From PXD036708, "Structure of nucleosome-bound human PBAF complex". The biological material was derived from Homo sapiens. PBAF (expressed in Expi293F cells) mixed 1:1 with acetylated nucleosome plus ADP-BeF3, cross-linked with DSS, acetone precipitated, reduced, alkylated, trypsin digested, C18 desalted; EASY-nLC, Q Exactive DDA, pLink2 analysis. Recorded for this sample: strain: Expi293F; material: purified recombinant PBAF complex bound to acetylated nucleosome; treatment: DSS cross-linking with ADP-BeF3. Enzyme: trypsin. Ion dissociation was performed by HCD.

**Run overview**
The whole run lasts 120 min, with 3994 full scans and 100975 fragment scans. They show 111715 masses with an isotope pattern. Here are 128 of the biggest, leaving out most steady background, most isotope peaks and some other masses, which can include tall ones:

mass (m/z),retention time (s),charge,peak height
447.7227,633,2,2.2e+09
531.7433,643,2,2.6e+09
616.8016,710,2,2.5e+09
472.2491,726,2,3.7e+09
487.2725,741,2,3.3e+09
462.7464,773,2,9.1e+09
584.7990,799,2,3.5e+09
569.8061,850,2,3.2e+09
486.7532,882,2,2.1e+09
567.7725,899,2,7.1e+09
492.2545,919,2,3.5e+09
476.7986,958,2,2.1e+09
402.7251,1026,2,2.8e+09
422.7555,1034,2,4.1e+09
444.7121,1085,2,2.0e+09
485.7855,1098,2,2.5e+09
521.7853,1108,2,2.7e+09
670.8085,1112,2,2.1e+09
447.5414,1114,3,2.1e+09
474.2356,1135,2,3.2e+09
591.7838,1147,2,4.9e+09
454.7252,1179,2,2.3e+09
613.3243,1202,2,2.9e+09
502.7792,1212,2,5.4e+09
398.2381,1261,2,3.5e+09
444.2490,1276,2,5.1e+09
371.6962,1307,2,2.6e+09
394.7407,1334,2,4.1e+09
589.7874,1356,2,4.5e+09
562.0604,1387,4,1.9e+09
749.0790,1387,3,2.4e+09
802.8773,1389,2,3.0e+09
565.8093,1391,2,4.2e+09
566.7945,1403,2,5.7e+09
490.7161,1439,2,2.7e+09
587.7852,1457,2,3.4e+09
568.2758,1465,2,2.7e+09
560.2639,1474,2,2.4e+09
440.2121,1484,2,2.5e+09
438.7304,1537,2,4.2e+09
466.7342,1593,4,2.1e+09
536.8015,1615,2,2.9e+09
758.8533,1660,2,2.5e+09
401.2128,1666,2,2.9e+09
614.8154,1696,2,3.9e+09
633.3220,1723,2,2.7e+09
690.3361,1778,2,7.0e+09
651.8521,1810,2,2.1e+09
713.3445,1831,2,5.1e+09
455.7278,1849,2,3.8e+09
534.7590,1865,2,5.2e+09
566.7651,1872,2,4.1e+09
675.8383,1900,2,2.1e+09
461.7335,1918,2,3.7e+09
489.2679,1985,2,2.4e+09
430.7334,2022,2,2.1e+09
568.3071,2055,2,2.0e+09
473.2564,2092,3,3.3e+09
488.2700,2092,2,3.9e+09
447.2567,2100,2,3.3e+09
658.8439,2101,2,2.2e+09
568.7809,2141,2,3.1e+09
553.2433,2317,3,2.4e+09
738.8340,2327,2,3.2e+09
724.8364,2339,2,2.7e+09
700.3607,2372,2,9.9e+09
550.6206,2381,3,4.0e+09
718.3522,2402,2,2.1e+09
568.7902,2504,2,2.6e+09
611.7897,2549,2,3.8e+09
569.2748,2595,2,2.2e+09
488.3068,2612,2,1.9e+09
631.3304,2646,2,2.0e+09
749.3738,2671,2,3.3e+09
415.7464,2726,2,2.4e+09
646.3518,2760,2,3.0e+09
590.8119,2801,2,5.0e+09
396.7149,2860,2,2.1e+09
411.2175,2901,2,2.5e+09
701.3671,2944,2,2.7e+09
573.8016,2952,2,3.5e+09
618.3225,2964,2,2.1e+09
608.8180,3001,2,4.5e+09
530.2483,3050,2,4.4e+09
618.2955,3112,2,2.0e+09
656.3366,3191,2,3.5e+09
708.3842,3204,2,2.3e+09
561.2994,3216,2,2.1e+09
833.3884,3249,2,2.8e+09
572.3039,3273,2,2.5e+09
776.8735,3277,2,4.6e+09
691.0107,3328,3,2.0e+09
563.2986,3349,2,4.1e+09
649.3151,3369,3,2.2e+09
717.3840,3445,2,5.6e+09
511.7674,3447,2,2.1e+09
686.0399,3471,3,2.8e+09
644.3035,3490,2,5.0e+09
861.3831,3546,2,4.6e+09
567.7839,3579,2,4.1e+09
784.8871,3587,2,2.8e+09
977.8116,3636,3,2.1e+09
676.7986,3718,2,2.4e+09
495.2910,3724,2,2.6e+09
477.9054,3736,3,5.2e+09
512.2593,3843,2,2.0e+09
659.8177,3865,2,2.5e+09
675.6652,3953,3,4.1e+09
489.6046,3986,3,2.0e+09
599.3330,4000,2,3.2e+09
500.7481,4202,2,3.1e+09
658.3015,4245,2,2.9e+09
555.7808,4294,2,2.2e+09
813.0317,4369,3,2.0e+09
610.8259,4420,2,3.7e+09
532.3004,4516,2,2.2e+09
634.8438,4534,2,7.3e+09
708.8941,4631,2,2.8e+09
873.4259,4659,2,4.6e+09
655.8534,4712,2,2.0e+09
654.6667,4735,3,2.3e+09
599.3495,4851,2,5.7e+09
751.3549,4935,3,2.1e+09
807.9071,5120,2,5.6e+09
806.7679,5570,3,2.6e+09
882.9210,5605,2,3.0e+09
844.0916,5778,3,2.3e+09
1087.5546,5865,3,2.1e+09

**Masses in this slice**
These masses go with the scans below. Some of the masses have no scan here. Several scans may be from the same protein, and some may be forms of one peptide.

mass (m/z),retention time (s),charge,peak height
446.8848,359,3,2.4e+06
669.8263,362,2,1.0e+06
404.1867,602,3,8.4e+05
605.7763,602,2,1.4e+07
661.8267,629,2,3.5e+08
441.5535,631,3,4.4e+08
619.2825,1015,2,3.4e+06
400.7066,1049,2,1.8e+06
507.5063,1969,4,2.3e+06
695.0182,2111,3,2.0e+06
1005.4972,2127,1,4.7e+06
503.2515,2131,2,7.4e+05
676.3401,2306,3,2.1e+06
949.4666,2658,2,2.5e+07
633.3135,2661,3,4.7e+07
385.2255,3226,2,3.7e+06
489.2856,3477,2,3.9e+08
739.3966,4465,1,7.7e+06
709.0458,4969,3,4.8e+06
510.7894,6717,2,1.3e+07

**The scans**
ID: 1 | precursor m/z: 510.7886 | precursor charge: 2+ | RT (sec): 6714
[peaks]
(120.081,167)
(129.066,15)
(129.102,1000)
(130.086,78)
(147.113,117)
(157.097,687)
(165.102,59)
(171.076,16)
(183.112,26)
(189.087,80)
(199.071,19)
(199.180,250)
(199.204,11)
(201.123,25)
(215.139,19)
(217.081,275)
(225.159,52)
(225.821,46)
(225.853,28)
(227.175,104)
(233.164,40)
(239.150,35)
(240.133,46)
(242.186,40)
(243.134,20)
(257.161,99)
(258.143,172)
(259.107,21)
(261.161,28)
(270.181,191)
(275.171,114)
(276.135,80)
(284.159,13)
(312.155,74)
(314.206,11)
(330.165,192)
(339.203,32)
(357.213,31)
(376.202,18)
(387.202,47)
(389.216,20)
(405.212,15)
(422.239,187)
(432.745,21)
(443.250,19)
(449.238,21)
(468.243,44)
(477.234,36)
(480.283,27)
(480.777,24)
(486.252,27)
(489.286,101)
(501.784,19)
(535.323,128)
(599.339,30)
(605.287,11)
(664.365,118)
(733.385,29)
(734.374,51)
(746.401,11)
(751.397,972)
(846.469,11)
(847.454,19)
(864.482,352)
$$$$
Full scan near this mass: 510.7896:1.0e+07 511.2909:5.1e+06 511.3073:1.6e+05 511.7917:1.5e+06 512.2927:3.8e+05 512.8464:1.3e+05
Marked peaks: 147.113 y1 +K | 275.171 y2 +Q | 422.239 y3 +F | 535.323 y4 +L | 664.365 y5 +E | 751.397 y6 +S | 376.202 y6^2 | 864.482 y7 +I | 432.745 y7^2 | 157.097 b1 +[Carbamyl]-L | 270.181 b2 +I | 357.213 b3 +S | 486.252 b4 +E | 599.339 b5 +L | 746.401 b6 +F | 130.086 y1-NH3 | 257.161 y2-H2O | 258.143 y2-NH3 | 405.212 y3-NH3 | 733.385 y6-H2O | 734.374 y6-NH3 | 846.469 y7-H2O | 847.454 y7-NH3 | 339.203 b3-H2O | 468.243 b4-H2O | 129.102 a1 | 242.186 a2 | 501.784 precursor-H2O^2 | 183.112 int. IS-H2O | 189.087 int. SE-CO | 199.071 int. SE-H2O | 201.123 int. IS | 215.139 int. EL-CO | 217.081 int. SE | 233.164 int. LF-CO | 243.134 int. EL | 261.161 int. LF | 276.135 int. FQ | 312.155 int. ISE-H2O | 330.165 int. ISE | 389.216 int. LFQ | 443.250 int. ISEL | 477.234 int. SELF | 120.081 immonium F
ID: [Carbamyl]-LISELFQK
Match confidence: 85%
Other candidates: anything else 15%

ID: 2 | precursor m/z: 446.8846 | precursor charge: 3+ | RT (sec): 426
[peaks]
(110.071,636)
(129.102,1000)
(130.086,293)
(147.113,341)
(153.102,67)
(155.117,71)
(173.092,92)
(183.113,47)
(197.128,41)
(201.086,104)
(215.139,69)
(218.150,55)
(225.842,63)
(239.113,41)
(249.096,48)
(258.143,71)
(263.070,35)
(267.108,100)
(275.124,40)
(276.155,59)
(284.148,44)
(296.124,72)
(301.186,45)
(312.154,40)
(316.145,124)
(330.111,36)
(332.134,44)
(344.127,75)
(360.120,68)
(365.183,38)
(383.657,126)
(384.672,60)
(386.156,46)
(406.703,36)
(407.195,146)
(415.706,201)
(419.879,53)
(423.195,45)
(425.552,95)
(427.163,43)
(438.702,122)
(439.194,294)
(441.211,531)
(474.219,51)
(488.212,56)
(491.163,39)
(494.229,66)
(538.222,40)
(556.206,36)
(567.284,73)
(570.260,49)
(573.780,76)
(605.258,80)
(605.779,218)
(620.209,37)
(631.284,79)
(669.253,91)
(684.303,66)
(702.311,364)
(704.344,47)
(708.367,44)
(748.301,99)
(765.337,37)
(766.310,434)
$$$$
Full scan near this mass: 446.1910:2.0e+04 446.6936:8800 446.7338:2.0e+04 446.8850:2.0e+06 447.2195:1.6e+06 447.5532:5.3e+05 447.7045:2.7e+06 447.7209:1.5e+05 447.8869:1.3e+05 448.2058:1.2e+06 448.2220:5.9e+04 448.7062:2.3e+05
Marked peaks: 147.113 y1 +K | 218.150 y2 +A | 365.183 y3 +M[Oxidation] | 494.229 y4 +E | 631.284 y5 +H | 316.145 y5^2 | 384.672 y6^2 +H | 570.260 y9^2 +EIE | 605.779 y10^2 +A | 708.367 b6 | 129.102 y1-H2O | 130.086 y1-NH3 | 567.284 y5-CH4SO | 284.148 y5-CH4SO^2 | 704.344 y6-CH4SO | 573.780 y10-CH4SO^2 | 183.113 b2-NH3 | 312.154 b3-NH3 | 301.186 a3 | 425.552 precursor-CH4SO^3 | 441.211 precursor-NH3^3 | 110.071 immonium H
ID: KAEIEHHEM[Oxidation]AK
Match confidence: 99%
Other candidates: -
Further peaks fit a co-eluting peptide: KPM[Oxidation]DMEK, charge 2, m/z 447.70; its peaks: 276.155 y2 | 407.195 y3 | 669.253 y5 | 748.301 b6 | 766.310 y6

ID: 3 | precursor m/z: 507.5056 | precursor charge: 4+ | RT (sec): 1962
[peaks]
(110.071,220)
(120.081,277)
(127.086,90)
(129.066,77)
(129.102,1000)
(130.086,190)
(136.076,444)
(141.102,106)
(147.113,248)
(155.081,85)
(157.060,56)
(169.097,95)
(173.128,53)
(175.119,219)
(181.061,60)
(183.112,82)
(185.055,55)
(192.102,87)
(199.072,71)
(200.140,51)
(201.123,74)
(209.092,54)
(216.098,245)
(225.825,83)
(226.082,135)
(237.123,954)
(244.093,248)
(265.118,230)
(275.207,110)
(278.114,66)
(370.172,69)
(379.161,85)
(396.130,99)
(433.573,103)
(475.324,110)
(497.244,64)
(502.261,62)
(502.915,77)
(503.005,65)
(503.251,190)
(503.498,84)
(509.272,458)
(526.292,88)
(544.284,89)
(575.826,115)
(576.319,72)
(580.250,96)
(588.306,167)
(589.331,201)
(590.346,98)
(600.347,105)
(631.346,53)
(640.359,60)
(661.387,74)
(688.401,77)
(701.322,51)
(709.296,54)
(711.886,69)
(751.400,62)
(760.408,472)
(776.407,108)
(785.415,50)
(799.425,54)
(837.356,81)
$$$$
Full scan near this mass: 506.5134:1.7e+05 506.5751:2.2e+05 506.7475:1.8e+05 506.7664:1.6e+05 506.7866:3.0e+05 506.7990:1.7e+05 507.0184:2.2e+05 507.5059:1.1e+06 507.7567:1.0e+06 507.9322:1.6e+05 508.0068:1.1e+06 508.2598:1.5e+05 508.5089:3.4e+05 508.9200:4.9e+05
Marked peaks: 147.113 y1 +K | 275.207 y2 +K | 475.324 y4 +SI | 590.346 y5 +N[Deamidated] | 661.387 y6 +A | 776.407 y7 +D | 526.292 y9^2 +FK | 575.826 y10^2 +V | 711.886 y13^2 +GSQ | 760.408 y14^2 +P | 588.306 y16^3 +NE | 265.118 b2 +TY | 379.161 b3 +N | 129.102 y1-H2O | 130.086 y1-NH3 | 631.346 y11-NH3^2 | 751.400 y14-H2O^2 | 237.123 a2 | 503.005 precursor-H2O^4 | 503.251 precursor-NH3^4 | 127.086 int. PG-CO | 155.081 int. PG | 173.128 int. SI-CO | 183.112 int. SI-H2O | 201.123 int. SI | 216.098 int. SQ | 226.082 int. NE-H2O | 244.093 int. NE | 278.114 int. YN | 370.172 int. PGSQ | 120.081 immonium F | 136.076 immonium Y | 503.498 precursor-NH3^4+i
ID: TYNEPGSQVFKDAN[Deamidated]SIKK
Match confidence: 98%
Other candidates: -

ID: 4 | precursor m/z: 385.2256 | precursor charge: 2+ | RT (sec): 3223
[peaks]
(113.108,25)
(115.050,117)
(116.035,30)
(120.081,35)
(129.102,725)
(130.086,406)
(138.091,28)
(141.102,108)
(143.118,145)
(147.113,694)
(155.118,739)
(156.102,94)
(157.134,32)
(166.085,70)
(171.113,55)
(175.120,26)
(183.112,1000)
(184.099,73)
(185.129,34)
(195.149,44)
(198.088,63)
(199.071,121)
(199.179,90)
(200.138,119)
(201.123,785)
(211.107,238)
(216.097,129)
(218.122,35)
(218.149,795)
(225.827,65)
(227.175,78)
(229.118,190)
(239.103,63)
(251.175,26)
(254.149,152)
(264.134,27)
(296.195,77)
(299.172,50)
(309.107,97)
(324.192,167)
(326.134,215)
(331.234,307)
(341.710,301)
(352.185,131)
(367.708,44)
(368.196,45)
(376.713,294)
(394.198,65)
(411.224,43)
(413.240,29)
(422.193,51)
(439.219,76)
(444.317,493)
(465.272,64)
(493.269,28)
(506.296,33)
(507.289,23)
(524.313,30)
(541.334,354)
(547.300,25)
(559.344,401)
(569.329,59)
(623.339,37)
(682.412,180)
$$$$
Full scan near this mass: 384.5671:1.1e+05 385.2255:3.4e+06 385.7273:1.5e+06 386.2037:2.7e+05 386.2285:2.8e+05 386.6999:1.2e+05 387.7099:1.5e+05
Marked peaks: 147.113 y1 +K | 218.149 y2 +A | 331.234 y3 +L | 444.317 y4 +L | 541.334 y5 +D[Dehydrated] | 229.118 b2 +DI | 326.134 b3 +D[Dehydrated] | 439.219 b4 +L | 623.339 b6 +LA | 129.102 y1-H2O | 130.086 y1-NH3 | 200.138 y2-H2O | 524.313 y5-NH3 | 211.107 b2-H2O | 201.123 a2 | 411.224 a4 | 376.713 precursor-NH3^2 | 157.134 int. LA-CO | 185.129 int. LA | 199.179 int. LL-CO | 227.175 int. LL | 324.192 int. ID[Dehydrated]L
ID: DID[Dehydrated]LLAK
Match confidence: 45%
Other candidates: D[Dehydrated]IDLLAK 40%

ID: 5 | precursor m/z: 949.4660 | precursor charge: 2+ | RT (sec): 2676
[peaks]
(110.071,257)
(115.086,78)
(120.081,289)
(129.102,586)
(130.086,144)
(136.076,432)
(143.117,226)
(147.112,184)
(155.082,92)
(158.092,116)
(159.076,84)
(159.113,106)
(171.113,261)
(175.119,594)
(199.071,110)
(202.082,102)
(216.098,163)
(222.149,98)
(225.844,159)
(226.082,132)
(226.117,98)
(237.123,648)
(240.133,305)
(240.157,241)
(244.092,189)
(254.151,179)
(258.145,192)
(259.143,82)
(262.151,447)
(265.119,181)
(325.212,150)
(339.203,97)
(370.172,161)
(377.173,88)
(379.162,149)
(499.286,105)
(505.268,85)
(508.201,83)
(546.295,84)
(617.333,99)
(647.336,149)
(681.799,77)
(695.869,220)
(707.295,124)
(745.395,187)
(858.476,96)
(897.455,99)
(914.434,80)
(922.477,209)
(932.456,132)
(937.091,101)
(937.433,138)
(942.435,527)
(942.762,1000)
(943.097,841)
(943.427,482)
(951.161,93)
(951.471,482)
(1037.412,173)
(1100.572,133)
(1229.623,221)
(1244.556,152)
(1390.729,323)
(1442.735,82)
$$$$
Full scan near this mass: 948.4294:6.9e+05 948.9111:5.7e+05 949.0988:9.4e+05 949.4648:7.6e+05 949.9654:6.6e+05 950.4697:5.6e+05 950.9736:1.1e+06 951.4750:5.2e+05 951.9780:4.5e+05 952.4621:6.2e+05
Relative to scan 3, the neutral mass is about 129.08 Da lighter. Shared peaks include that scan's b2, b3 and y1. Shifted by that mass, divided by the ion's charge: that scan's y7 to 647.336 (y6 here), y14^2 to 695.869 (y13^2 here).
Marked peaks: 147.112 y1 +K | 647.336 y6 | 1390.729 y13 | 695.869 y13^2 | 265.119 b2 +TY | 379.162 b3 +N | 508.201 b4 +E | 129.102 y1-H2O | 130.086 y1-NH3 | 237.123 a2 | 370.172 int. PGSQ | 120.081 immonium F | 136.076 immonium Y
ID: TYNEPGSQVFKDANSIK
Match confidence: 90%
Other candidates: -

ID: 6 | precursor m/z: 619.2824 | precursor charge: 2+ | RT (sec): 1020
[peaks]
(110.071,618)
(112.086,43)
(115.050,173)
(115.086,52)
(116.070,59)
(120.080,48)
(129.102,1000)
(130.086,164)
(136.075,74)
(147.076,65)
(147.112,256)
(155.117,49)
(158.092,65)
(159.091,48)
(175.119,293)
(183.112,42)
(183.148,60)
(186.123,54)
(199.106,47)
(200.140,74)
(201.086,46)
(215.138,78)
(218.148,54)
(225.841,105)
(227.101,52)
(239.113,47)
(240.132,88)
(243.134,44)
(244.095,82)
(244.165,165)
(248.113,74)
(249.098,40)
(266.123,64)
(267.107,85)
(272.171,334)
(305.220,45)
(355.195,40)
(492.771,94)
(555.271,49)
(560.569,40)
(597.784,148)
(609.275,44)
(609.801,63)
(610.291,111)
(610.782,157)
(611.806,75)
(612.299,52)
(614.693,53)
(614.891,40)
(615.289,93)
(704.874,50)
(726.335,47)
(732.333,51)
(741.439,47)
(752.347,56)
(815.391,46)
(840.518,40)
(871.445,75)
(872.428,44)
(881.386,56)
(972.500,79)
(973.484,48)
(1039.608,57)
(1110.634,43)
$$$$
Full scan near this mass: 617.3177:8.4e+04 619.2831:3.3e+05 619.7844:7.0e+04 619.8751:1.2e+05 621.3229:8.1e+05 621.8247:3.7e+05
Marked peaks: 147.112 y1 +K | 218.148 y2 +A | 615.289 y5 +HEM | 752.347 y6 +H | 881.386 y7 +E | 115.050 b1 +[Carbamyl]-A | 244.095 b2 +E | 129.102 y1-H2O | 130.086 y1-NH3 | 200.140 y2-H2O | 110.071 immonium H
ID: [Carbamyl]-AEIEHHEMAK
Match confidence: 85%
Other candidates: anything else 15%

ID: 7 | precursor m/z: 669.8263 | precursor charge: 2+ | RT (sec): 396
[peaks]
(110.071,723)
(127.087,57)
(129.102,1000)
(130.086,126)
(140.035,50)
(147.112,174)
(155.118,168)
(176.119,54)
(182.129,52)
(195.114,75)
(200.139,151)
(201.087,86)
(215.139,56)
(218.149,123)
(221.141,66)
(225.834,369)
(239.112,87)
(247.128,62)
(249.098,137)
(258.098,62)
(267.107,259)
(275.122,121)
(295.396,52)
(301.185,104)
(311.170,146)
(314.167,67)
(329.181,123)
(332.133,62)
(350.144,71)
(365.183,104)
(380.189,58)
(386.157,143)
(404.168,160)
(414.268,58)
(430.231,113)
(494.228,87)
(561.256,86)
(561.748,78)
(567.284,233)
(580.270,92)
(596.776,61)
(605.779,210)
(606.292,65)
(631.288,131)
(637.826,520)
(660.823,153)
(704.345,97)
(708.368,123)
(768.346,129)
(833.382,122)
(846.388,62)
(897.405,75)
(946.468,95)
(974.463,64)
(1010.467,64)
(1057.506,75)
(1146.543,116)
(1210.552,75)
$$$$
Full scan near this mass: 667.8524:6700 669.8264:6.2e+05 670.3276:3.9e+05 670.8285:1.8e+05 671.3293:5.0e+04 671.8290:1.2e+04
Same neutral mass as scan 2, in a different charge state. The peaks in common include scan 2's b6, y1, y2, y3, y4, y5 and y10^2.
Marked peaks: 147.112 y1 +K | 218.149 y2 +A | 365.183 y3 +M[Oxidation] | 494.228 y4 +E | 631.288 y5 +H | 768.346 y6 +H | 1010.467 y8 +IE | 1210.552 y10 +AE | 605.779 y10^2 | 200.139 b2 +KA | 329.181 b3 +E | 708.368 b6 +IEH | 974.463 b8 +HE | 561.256 b9^2 +M[Oxidation] | 596.776 b10^2 +A | 129.102 y1-H2O | 130.086 y1-NH3 | 430.231 y4-CH4SO | 567.284 y5-CH4SO | 704.345 y6-CH4SO | 561.748 y9-NH3^2 | 182.129 b2-H2O | 311.170 b3-H2O | 1057.506 b9-CH4SO | 301.185 a3 | 946.468 a8 | 637.826 precursor-CH4SO^2 | 660.823 precursor-H2O^2 | 380.189 int. IEH | 386.157 int. EHH-H2O | 404.168 int. EHH | 110.071 immonium H
ID: KAEIEHHEM[Oxidation]AK
Match confidence: 99%
Other candidates: -

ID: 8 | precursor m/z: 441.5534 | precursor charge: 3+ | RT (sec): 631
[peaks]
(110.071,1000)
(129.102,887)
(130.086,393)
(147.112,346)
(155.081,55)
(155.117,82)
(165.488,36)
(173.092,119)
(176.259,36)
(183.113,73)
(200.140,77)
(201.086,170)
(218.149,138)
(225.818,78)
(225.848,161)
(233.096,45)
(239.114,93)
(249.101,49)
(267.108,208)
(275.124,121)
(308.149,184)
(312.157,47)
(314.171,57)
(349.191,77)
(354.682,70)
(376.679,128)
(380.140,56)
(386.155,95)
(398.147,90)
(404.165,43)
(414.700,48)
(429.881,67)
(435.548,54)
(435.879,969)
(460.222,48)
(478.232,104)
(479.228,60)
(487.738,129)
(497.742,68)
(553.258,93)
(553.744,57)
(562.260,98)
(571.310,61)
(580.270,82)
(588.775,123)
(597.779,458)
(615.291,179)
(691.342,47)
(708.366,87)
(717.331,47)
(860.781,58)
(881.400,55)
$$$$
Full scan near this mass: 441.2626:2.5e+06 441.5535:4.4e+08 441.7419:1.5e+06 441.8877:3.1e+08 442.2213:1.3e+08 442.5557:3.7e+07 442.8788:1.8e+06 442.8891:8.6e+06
Against scan 2, this peptide measures about 15.99 Da lighter. Shared peaks include scan 2's b6, y1 and y2. Shifted by that mass, divided by the ion's charge: that scan's y3 to 349.191, y4 to 478.232, y5 to 615.291, y5^2 to 308.149, y6^2 to 376.679.
Marked peaks: 147.112 y1 +K | 218.149 y2 +A | 349.191 y3 +M | 478.232 y4 +E | 615.291 y5 +H | 308.149 y5^2 | 376.679 y6^2 +H | 881.400 y7 +E | 497.742 y8^2 +I | 562.260 y9^2 +E | 597.779 y10^2 +A | 200.140 b2 +KA | 571.310 b5 +EIE | 708.366 b6 +H | 354.682 b6^2 | 487.738 b8^2 +HE | 553.258 b9^2 +M | 588.775 b10^2 +A | 129.102 y1-H2O | 130.086 y1-NH3 | 460.222 y4-H2O | 553.744 y9-NH3^2 | 183.113 b2-NH3 | 312.157 b3-NH3 | 691.342 b6-NH3 | 414.700 b7-NH3^2 | 479.228 b8-NH3^2 | 580.270 b10-NH3^2 | 435.548 precursor-H2O^3 | 435.879 precursor-NH3^3 | 173.092 int. AE-CO | 201.086 int. AE | 239.114 int. EH-CO | 267.108 int. EH | 275.124 int. HH | 314.171 int. AEI | 380.140 int. HEM-H2O | 386.155 int. EHH-H2O | 398.147 int. HEM | 404.165 int. EHH | 110.071 immonium H
ID: KAEIEHHEMAK
Match confidence: 99%
Other candidates: -

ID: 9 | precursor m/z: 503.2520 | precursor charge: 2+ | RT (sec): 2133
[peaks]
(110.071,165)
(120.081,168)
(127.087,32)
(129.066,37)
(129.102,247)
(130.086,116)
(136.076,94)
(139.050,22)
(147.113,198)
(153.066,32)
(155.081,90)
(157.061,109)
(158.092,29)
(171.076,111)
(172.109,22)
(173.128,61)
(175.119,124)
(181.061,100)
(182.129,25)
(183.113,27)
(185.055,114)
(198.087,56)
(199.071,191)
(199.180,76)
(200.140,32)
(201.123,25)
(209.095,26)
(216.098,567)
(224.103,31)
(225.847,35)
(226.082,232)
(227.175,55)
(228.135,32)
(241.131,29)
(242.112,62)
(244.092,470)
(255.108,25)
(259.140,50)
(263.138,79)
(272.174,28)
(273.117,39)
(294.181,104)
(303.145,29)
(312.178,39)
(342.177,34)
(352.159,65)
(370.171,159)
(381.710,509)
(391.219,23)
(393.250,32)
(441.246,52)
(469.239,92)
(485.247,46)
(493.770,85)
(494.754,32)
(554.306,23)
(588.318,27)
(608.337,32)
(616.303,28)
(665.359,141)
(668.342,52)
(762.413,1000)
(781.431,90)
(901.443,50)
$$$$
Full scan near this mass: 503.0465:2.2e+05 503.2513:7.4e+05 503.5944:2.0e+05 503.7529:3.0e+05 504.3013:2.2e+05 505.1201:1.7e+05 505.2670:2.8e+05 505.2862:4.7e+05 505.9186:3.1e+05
Marked peaks: 147.113 y1 +K | 294.181 y2 +F | 393.250 y3 +V | 608.337 y5 +SQ | 665.359 y6 +G | 762.413 y7 +P | 381.710 y7^2 | 244.092 b2 +NE | 129.102 y1-H2O | 130.086 y1-NH3 | 226.082 b2-H2O | 216.098 a2 | 127.087 int. PG-CO | 155.081 int. PG | 200.140 int. QV-CO | 224.103 int. PGS-H2O | 228.135 int. QV | 242.112 int. PGS | 255.108 int. GSQ-H2O | 273.117 int. GSQ | 370.171 int. PGSQ | 469.239 int. PGSQV | 616.303 int. PGSQVF | 120.081 immonium F
ID: NEPGSQVFK
Match confidence: 99%
Other candidates: -

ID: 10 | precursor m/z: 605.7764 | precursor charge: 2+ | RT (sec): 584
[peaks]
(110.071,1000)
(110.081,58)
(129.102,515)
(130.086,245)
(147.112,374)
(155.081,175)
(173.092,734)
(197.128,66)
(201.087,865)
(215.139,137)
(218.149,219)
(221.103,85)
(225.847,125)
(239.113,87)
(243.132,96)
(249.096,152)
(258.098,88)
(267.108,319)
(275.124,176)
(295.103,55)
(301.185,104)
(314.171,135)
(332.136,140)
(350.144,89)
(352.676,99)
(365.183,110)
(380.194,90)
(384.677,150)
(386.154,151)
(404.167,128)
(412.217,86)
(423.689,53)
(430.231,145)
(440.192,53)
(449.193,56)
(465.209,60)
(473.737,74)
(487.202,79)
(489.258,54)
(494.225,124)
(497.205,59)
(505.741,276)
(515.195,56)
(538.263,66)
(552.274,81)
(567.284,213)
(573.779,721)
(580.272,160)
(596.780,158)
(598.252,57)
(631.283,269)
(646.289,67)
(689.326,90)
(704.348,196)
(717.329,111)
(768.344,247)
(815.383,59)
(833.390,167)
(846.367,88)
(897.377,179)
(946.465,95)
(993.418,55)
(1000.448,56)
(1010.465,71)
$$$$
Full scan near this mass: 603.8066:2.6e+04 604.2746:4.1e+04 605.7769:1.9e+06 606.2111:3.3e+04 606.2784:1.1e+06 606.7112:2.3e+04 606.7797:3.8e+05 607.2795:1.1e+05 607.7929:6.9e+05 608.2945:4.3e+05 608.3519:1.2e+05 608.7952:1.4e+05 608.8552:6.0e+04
Compared with scan 2, this peptide measures about 128.09 Da lighter. Recurring here: scan 2's y1, y2, y3, y4, y5 and y6^2. Shifted by that mass: that scan's b6 to 580.272 (b5 here).
Marked peaks: 147.112 y1 +K | 218.149 y2 +A | 365.183 y3 +M[Oxidation] | 494.225 y4 +E | 631.283 y5 +H | 768.344 y6 +H | 384.677 y6^2 | 897.377 y7 +E | 449.193 y7^2 | 1010.465 y8 +I | 505.741 y8^2 | 201.087 b2 +AE | 314.171 b3 +I | 580.272 b5 +EH | 717.329 b6 +H | 846.367 b7 +E | 423.689 b7^2 | 993.418 b8 +M[Oxidation] | 497.205 b8^2 | 129.102 y1-H2O | 130.086 y1-NH3 | 301.185 y3-CH4SO | 430.231 y4-CH4SO | 567.284 y5-CH4SO | 704.348 y6-CH4SO | 352.676 y6-CH4SO^2 | 833.390 y7-CH4SO | 440.192 y7-H2O^2 | 946.465 y8-CH4SO | 473.737 y8-CH4SO^2 | 1000.448 b9-CH4SO | 173.092 a2 | 552.274 a5 | 573.779 precursor-CH4SO^2 | 596.780 precursor-H2O^2 | 215.139 int. EI-CO | 239.113 int. EH-CO | 243.132 int. EI | 249.096 int. EH-H2O | 267.108 int. EH | 275.124 int. HH | 380.194 int. IEH | 386.154 int. EHH-H2O | 404.167 int. EHH | 110.071 immonium H
ID: AEIEHHEM[Oxidation]AK
Match confidence: 99%
Other candidates: -

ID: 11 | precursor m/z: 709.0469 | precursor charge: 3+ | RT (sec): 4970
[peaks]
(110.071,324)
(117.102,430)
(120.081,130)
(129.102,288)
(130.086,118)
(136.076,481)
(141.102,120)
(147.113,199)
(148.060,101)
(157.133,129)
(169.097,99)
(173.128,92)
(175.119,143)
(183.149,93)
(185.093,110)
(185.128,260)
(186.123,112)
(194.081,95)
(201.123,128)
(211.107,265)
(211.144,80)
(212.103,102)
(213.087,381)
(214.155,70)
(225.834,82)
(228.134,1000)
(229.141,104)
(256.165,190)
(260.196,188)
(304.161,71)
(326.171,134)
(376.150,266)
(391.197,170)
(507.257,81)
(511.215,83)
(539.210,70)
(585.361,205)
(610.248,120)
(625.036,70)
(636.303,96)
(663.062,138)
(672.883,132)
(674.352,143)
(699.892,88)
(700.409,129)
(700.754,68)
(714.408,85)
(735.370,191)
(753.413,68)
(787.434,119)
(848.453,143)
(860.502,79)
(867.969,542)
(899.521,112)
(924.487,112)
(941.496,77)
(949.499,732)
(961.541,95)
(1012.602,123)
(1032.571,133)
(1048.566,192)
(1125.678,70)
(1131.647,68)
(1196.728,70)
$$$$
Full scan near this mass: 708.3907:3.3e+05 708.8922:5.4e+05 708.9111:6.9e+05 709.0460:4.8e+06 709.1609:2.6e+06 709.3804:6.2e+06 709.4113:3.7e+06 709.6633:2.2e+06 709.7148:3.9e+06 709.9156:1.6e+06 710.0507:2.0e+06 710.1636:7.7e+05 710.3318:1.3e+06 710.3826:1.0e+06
Marked peaks: 147.113 y1 +K | 260.196 y2 +L | 585.361 y5 +PID | 714.408 y6 +E | 899.521 y7 +K[Carbamidomethyl] | 1012.602 y8 +I | 1125.678 y9 +I | 1196.728 y10 +A | 867.969 y14^2 | 949.499 y15^2 +Y | 228.134 b2 +VQ | 391.197 b3 +Y | 129.102 y1-H2O | 130.086 y1-NH3 | 753.413 y12-NH3^2 | 211.107 b2-NH3 | 157.133 int. AI-CO | 183.149 int. PI-CO | 185.093 int. PD-CO | 185.128 int. AI | 211.144 int. PI | 213.087 int. PD | 326.171 int. PID | 376.150 int. YPD | 539.210 int. YPDY | 610.248 int. PDYYA | 136.076 immonium Y
ID: VQYPDYYAIIK[Carbamidomethyl]EPIDLK
Match confidence: 75%
Other candidates: VQYPDYYAIIKE[Carbamidomethyl]PIDLK 15%

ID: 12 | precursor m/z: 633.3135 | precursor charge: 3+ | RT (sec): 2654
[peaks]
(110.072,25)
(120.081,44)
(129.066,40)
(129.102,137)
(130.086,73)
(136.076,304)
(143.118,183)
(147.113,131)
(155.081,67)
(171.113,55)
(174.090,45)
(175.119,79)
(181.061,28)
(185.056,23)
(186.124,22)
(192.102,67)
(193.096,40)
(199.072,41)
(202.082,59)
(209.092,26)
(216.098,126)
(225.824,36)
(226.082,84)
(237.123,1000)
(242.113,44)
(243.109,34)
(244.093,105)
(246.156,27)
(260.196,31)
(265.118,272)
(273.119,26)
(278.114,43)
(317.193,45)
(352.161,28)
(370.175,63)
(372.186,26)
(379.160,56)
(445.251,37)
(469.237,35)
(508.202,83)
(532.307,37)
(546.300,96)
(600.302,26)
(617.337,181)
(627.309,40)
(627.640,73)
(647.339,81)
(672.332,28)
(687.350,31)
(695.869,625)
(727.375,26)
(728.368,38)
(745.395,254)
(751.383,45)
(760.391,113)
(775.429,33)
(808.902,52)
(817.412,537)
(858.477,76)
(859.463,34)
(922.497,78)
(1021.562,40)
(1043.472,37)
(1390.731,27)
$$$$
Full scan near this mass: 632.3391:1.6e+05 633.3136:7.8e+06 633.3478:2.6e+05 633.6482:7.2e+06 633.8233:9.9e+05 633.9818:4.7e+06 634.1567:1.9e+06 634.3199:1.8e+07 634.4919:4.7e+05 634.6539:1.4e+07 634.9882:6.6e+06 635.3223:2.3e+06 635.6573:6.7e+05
The same neutral mass as scan 5, in a different charge state and at about the same time. Shared peaks include scan 5's b2, b3, b4, y1, y6, y13 and y13^2.
Marked peaks: 147.113 y1 +K | 260.196 y2 +I | 532.307 y5 +ANS | 647.339 y6 +D | 775.429 y7 +K | 922.497 y8 +F | 1021.562 y9 +V | 1390.731 y13 | 695.869 y13^2 | 760.391 y14^2 +E | 817.412 y15^2 +N | 265.118 b2 +TY | 379.160 b3 +N | 508.202 b4 +E | 129.102 y1-H2O | 130.086 y1-NH3 | 687.350 y13-NH3^2 | 751.383 y14-H2O^2 | 808.902 y15-NH3^2 | 237.123 a2 | 627.309 precursor-H2O^3 | 627.640 precursor-NH3^3 | 155.081 int. PG | 202.082 int. NS | 216.098 int. SQ | 226.082 int. NE-H2O | 242.113 int. PGS | 244.093 int. NE | 273.119 int. GSQ | 278.114 int. YN | 372.186 int. GSQV | 469.237 int. PGSQV | 120.081 immonium F | 136.076 immonium Y
ID: TYNEPGSQVFKDANSIK
Match confidence: 99%
Other candidates: -

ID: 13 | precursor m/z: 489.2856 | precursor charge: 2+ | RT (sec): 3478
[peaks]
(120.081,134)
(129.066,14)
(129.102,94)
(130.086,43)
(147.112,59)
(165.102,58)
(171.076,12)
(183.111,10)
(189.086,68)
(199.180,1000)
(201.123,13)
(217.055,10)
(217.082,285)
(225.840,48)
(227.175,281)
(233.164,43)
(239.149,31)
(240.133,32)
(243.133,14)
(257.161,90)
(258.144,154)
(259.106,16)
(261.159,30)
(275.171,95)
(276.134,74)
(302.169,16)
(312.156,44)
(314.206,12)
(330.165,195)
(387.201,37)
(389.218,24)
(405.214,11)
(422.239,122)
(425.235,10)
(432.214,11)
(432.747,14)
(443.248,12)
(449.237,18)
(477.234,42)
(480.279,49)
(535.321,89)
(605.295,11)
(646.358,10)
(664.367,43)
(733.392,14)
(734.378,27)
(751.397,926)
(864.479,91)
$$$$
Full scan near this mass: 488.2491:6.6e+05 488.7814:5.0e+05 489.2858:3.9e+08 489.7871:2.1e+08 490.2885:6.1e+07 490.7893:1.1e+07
Against scan 1, the neutral mass is about 43.01 Da lighter. Shared peaks include scan 1's y1, y2, y3, y4, y5, y6, y7 and y7^2. Shifted by that mass: scan 1's b2 to 227.175, b3 to 314.206, b4 to 443.248.
Marked peaks: 147.112 y1 +K | 275.171 y2 +Q | 422.239 y3 +F | 535.321 y4 +L | 664.367 y5 +E | 751.397 y6 +S | 864.479 y7 +I | 432.747 y7^2 | 227.175 b2 +LI | 314.206 b3 +S | 443.248 b4 +E | 129.102 y1-H2O | 130.086 y1-NH3 | 257.161 y2-H2O | 258.144 y2-NH3 | 405.214 y3-NH3 | 646.358 y5-H2O | 733.392 y6-H2O | 734.378 y6-NH3 | 425.235 b4-H2O | 199.180 a2 | 480.279 precursor-H2O^2 | 183.111 int. IS-H2O | 189.086 int. SE-CO | 201.123 int. IS | 217.082 int. SE | 233.164 int. LF-CO | 243.133 int. EL | 261.159 int. LF | 276.134 int. FQ | 312.156 int. ISE-H2O | 330.165 int. ISE | 389.218 int. LFQ | 477.234 int. SELF | 120.081 immonium F
ID: LISELFQK
Match confidence: 99%
Other candidates: -

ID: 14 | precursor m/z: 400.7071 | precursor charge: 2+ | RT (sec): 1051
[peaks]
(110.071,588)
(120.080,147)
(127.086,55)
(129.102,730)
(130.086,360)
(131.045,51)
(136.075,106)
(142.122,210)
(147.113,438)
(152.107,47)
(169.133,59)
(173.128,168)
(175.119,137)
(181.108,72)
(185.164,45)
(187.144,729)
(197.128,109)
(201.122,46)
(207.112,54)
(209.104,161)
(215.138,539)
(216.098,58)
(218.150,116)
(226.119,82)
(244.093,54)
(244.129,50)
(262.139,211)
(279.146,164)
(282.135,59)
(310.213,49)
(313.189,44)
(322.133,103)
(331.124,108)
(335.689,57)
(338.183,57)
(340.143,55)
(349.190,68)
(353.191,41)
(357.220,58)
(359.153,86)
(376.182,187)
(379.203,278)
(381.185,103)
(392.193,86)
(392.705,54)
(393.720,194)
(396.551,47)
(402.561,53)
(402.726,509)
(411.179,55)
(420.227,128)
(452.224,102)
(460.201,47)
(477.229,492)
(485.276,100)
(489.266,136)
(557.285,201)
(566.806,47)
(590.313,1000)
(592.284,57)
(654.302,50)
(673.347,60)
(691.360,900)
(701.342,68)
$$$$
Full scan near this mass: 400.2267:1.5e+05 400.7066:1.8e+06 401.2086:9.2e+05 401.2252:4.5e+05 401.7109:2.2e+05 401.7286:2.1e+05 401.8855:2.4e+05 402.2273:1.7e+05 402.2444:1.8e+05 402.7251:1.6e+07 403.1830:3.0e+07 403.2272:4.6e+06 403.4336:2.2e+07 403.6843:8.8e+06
Marked peaks: 147.113 y1 +K | 218.150 y2 +A | 349.190 y3 +M | 420.227 y4 +A | 557.285 y5 +H | 279.146 y5^2 | 335.689 y6^2 +I | 131.045 b1 +[Carbamyl]-S | 244.129 b2 +I | 381.185 b3 +H | 452.224 b4 +A | 654.302 b6 +MA | 129.102 y1-H2O | 130.086 y1-NH3 | 201.122 y2-NH3 | 226.119 b2-H2O | 353.191 a3 | 392.193 precursor-NH3^2 | 340.143 int. HAM | 411.179 int. HAMA | 110.071 immonium H
ID: [Carbamyl]-SIHAMAK
Match confidence: 75%
Other candidates: anything else 25%

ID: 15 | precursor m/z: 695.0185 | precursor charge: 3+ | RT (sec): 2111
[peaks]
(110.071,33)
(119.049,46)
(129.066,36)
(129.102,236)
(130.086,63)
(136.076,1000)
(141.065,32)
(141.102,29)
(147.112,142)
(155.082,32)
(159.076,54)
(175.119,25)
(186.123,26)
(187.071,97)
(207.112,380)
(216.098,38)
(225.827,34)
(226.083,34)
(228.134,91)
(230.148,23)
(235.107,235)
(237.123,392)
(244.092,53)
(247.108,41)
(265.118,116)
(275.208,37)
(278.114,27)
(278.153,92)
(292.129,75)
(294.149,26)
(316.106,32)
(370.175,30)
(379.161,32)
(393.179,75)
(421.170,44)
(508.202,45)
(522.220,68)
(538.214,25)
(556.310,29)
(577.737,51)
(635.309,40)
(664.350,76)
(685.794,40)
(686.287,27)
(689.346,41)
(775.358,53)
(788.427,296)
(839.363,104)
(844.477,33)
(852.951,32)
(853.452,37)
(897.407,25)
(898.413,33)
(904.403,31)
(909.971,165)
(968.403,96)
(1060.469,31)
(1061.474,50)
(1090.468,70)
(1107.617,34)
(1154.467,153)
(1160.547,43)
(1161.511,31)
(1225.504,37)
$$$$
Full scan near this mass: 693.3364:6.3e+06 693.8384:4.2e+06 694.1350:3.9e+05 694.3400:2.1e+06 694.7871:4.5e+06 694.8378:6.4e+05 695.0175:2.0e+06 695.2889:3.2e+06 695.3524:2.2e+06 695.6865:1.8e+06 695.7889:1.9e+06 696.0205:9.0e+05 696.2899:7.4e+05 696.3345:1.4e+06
Marked peaks: 147.112 y1 +K | 275.208 y2 +K | 1107.617 y9 | 788.427 y14^2 | 852.951 y15^2 +E | 909.971 y16^2 +N | 265.118 b2 +TY | 379.161 b3 +N | 508.202 b4 +E | 129.102 y1-H2O | 130.086 y1-NH3 | 247.108 b2-H2O | 237.123 a2 | 689.346 precursor-NH3^3 | 155.082 int. PG | 159.076 int. DA-CO | 187.071 int. DA | 216.098 int. SQ | 226.083 int. NE-H2O | 228.134 int. QV | 244.092 int. NE | 278.114 int. YN | 370.175 int. PGSQ | 136.076 immonium Y | 853.452 y15^2+i
ID: TYNEPGSQVFK[Carbamidomethyl]DANSIKK
Match confidence: 30%
Other candidates: TYNEPGSQVFKD[Carbamidomethyl]ANSIKK 5%; anything else 65%

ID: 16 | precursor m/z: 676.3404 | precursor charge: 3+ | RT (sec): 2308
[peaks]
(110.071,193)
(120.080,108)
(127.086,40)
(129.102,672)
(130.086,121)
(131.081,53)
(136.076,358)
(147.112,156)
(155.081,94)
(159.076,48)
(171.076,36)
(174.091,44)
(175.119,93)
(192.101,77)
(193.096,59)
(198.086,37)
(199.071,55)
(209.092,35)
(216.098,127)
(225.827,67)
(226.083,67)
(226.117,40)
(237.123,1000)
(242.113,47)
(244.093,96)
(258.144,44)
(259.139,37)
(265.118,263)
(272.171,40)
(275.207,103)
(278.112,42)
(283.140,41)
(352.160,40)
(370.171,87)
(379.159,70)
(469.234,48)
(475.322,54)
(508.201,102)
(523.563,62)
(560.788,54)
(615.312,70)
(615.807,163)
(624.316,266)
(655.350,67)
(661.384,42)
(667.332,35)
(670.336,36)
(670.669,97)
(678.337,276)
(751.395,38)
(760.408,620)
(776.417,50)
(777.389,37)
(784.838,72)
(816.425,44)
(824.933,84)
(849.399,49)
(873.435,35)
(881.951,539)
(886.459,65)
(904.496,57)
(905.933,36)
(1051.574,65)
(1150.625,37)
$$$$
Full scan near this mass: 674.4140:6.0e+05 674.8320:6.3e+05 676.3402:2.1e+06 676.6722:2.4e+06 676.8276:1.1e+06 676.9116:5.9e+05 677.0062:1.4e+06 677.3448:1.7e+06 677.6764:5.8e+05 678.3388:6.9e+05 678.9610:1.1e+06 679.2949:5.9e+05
Same neutral mass as scan 3, in a different charge state, but 6 min later. Shared peaks include that scan's b2, b3, y1, y2, y4, y6, y7 and y14^2.
Marked peaks: 147.112 y1 +K | 275.207 y2 +K | 475.322 y4 +SI | 661.384 y6 +AN[Deamidated] | 776.417 y7 +D | 904.496 y8 +K | 1051.574 y9 +F | 1150.625 y10 +V | 760.408 y14^2 | 824.933 y15^2 +E | 881.951 y16^2 +N | 265.118 b2 +TY | 379.159 b3 +N | 508.201 b4 +E | 129.102 y1-H2O | 130.086 y1-NH3 | 751.395 y14-H2O^2 | 816.425 y15-NH3^2 | 873.435 y16-NH3^2 | 237.123 a2 | 670.336 precursor-H2O^3 | 670.669 precursor-NH3^3 | 127.086 int. PG-CO | 155.081 int. PG | 198.086 int. SQ-H2O | 216.098 int. SQ | 226.083 int. NE-H2O | 242.113 int. PGS | 244.093 int. NE | 278.112 int. YN | 370.171 int. PGSQ | 120.080 immonium F | 136.076 immonium Y
ID: TYNEPGSQVFKDAN[Deamidated]SIKK
Match confidence: 95%
Other candidates: -

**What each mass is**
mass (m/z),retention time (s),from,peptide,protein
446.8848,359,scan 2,KAEIEHHEM[Oxidation]AK,PBRM1
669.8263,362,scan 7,KAEIEHHEM[Oxidation]AK,PBRM1
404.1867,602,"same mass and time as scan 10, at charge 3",AEIEHHEM[Oxidation]AK,PBRM1
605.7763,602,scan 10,AEIEHHEM[Oxidation]AK,PBRM1
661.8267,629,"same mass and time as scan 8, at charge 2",KAEIEHHEMAK,PBRM1
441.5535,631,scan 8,KAEIEHHEMAK,PBRM1
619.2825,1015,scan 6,[Carbamyl]-AEIEHHEMAK,PBRM1
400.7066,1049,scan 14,[Carbamyl]-SIHAMAK (uncertain),"PBRM1, if the peptide is right"
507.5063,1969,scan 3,TYNEPGSQVFKDAN[Deamidated]SIKK,PBRM1
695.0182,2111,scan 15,TYNEPGSQVFK[Carbamidomethyl]DANSIKK (only a guess),"PBRM1, if the peptide is right"
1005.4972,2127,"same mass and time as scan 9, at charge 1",NEPGSQVFK,PBRM1
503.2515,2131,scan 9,NEPGSQVFK,PBRM1
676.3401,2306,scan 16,TYNEPGSQVFKDAN[Deamidated]SIKK,PBRM1
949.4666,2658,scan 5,TYNEPGSQVFKDANSIK,PBRM1
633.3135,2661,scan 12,TYNEPGSQVFKDANSIK,PBRM1
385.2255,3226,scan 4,DID[Dehydrated]LLAK (site uncertain),PBRM1
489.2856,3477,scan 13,LISELFQK,PBRM1
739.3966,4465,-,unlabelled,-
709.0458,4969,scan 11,VQYPDYYAIIK[Carbamidomethyl]EPIDLK (site uncertain),PBRM1
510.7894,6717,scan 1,[Carbamyl]-LISELFQK,PBRM1

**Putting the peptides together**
- Scans 1, 2, 3, 4, 5, 6, 7, 8, 9, 10, 11, 12, 13 and 16: 8 peptides of Protein polybromo-1 (PBRM1, Q86U86). These scans cover residues 203-210, 215-231, 251-257, 261-278 and 284-294 of its 1689 residues. Scans 14 and 15 may belong here too.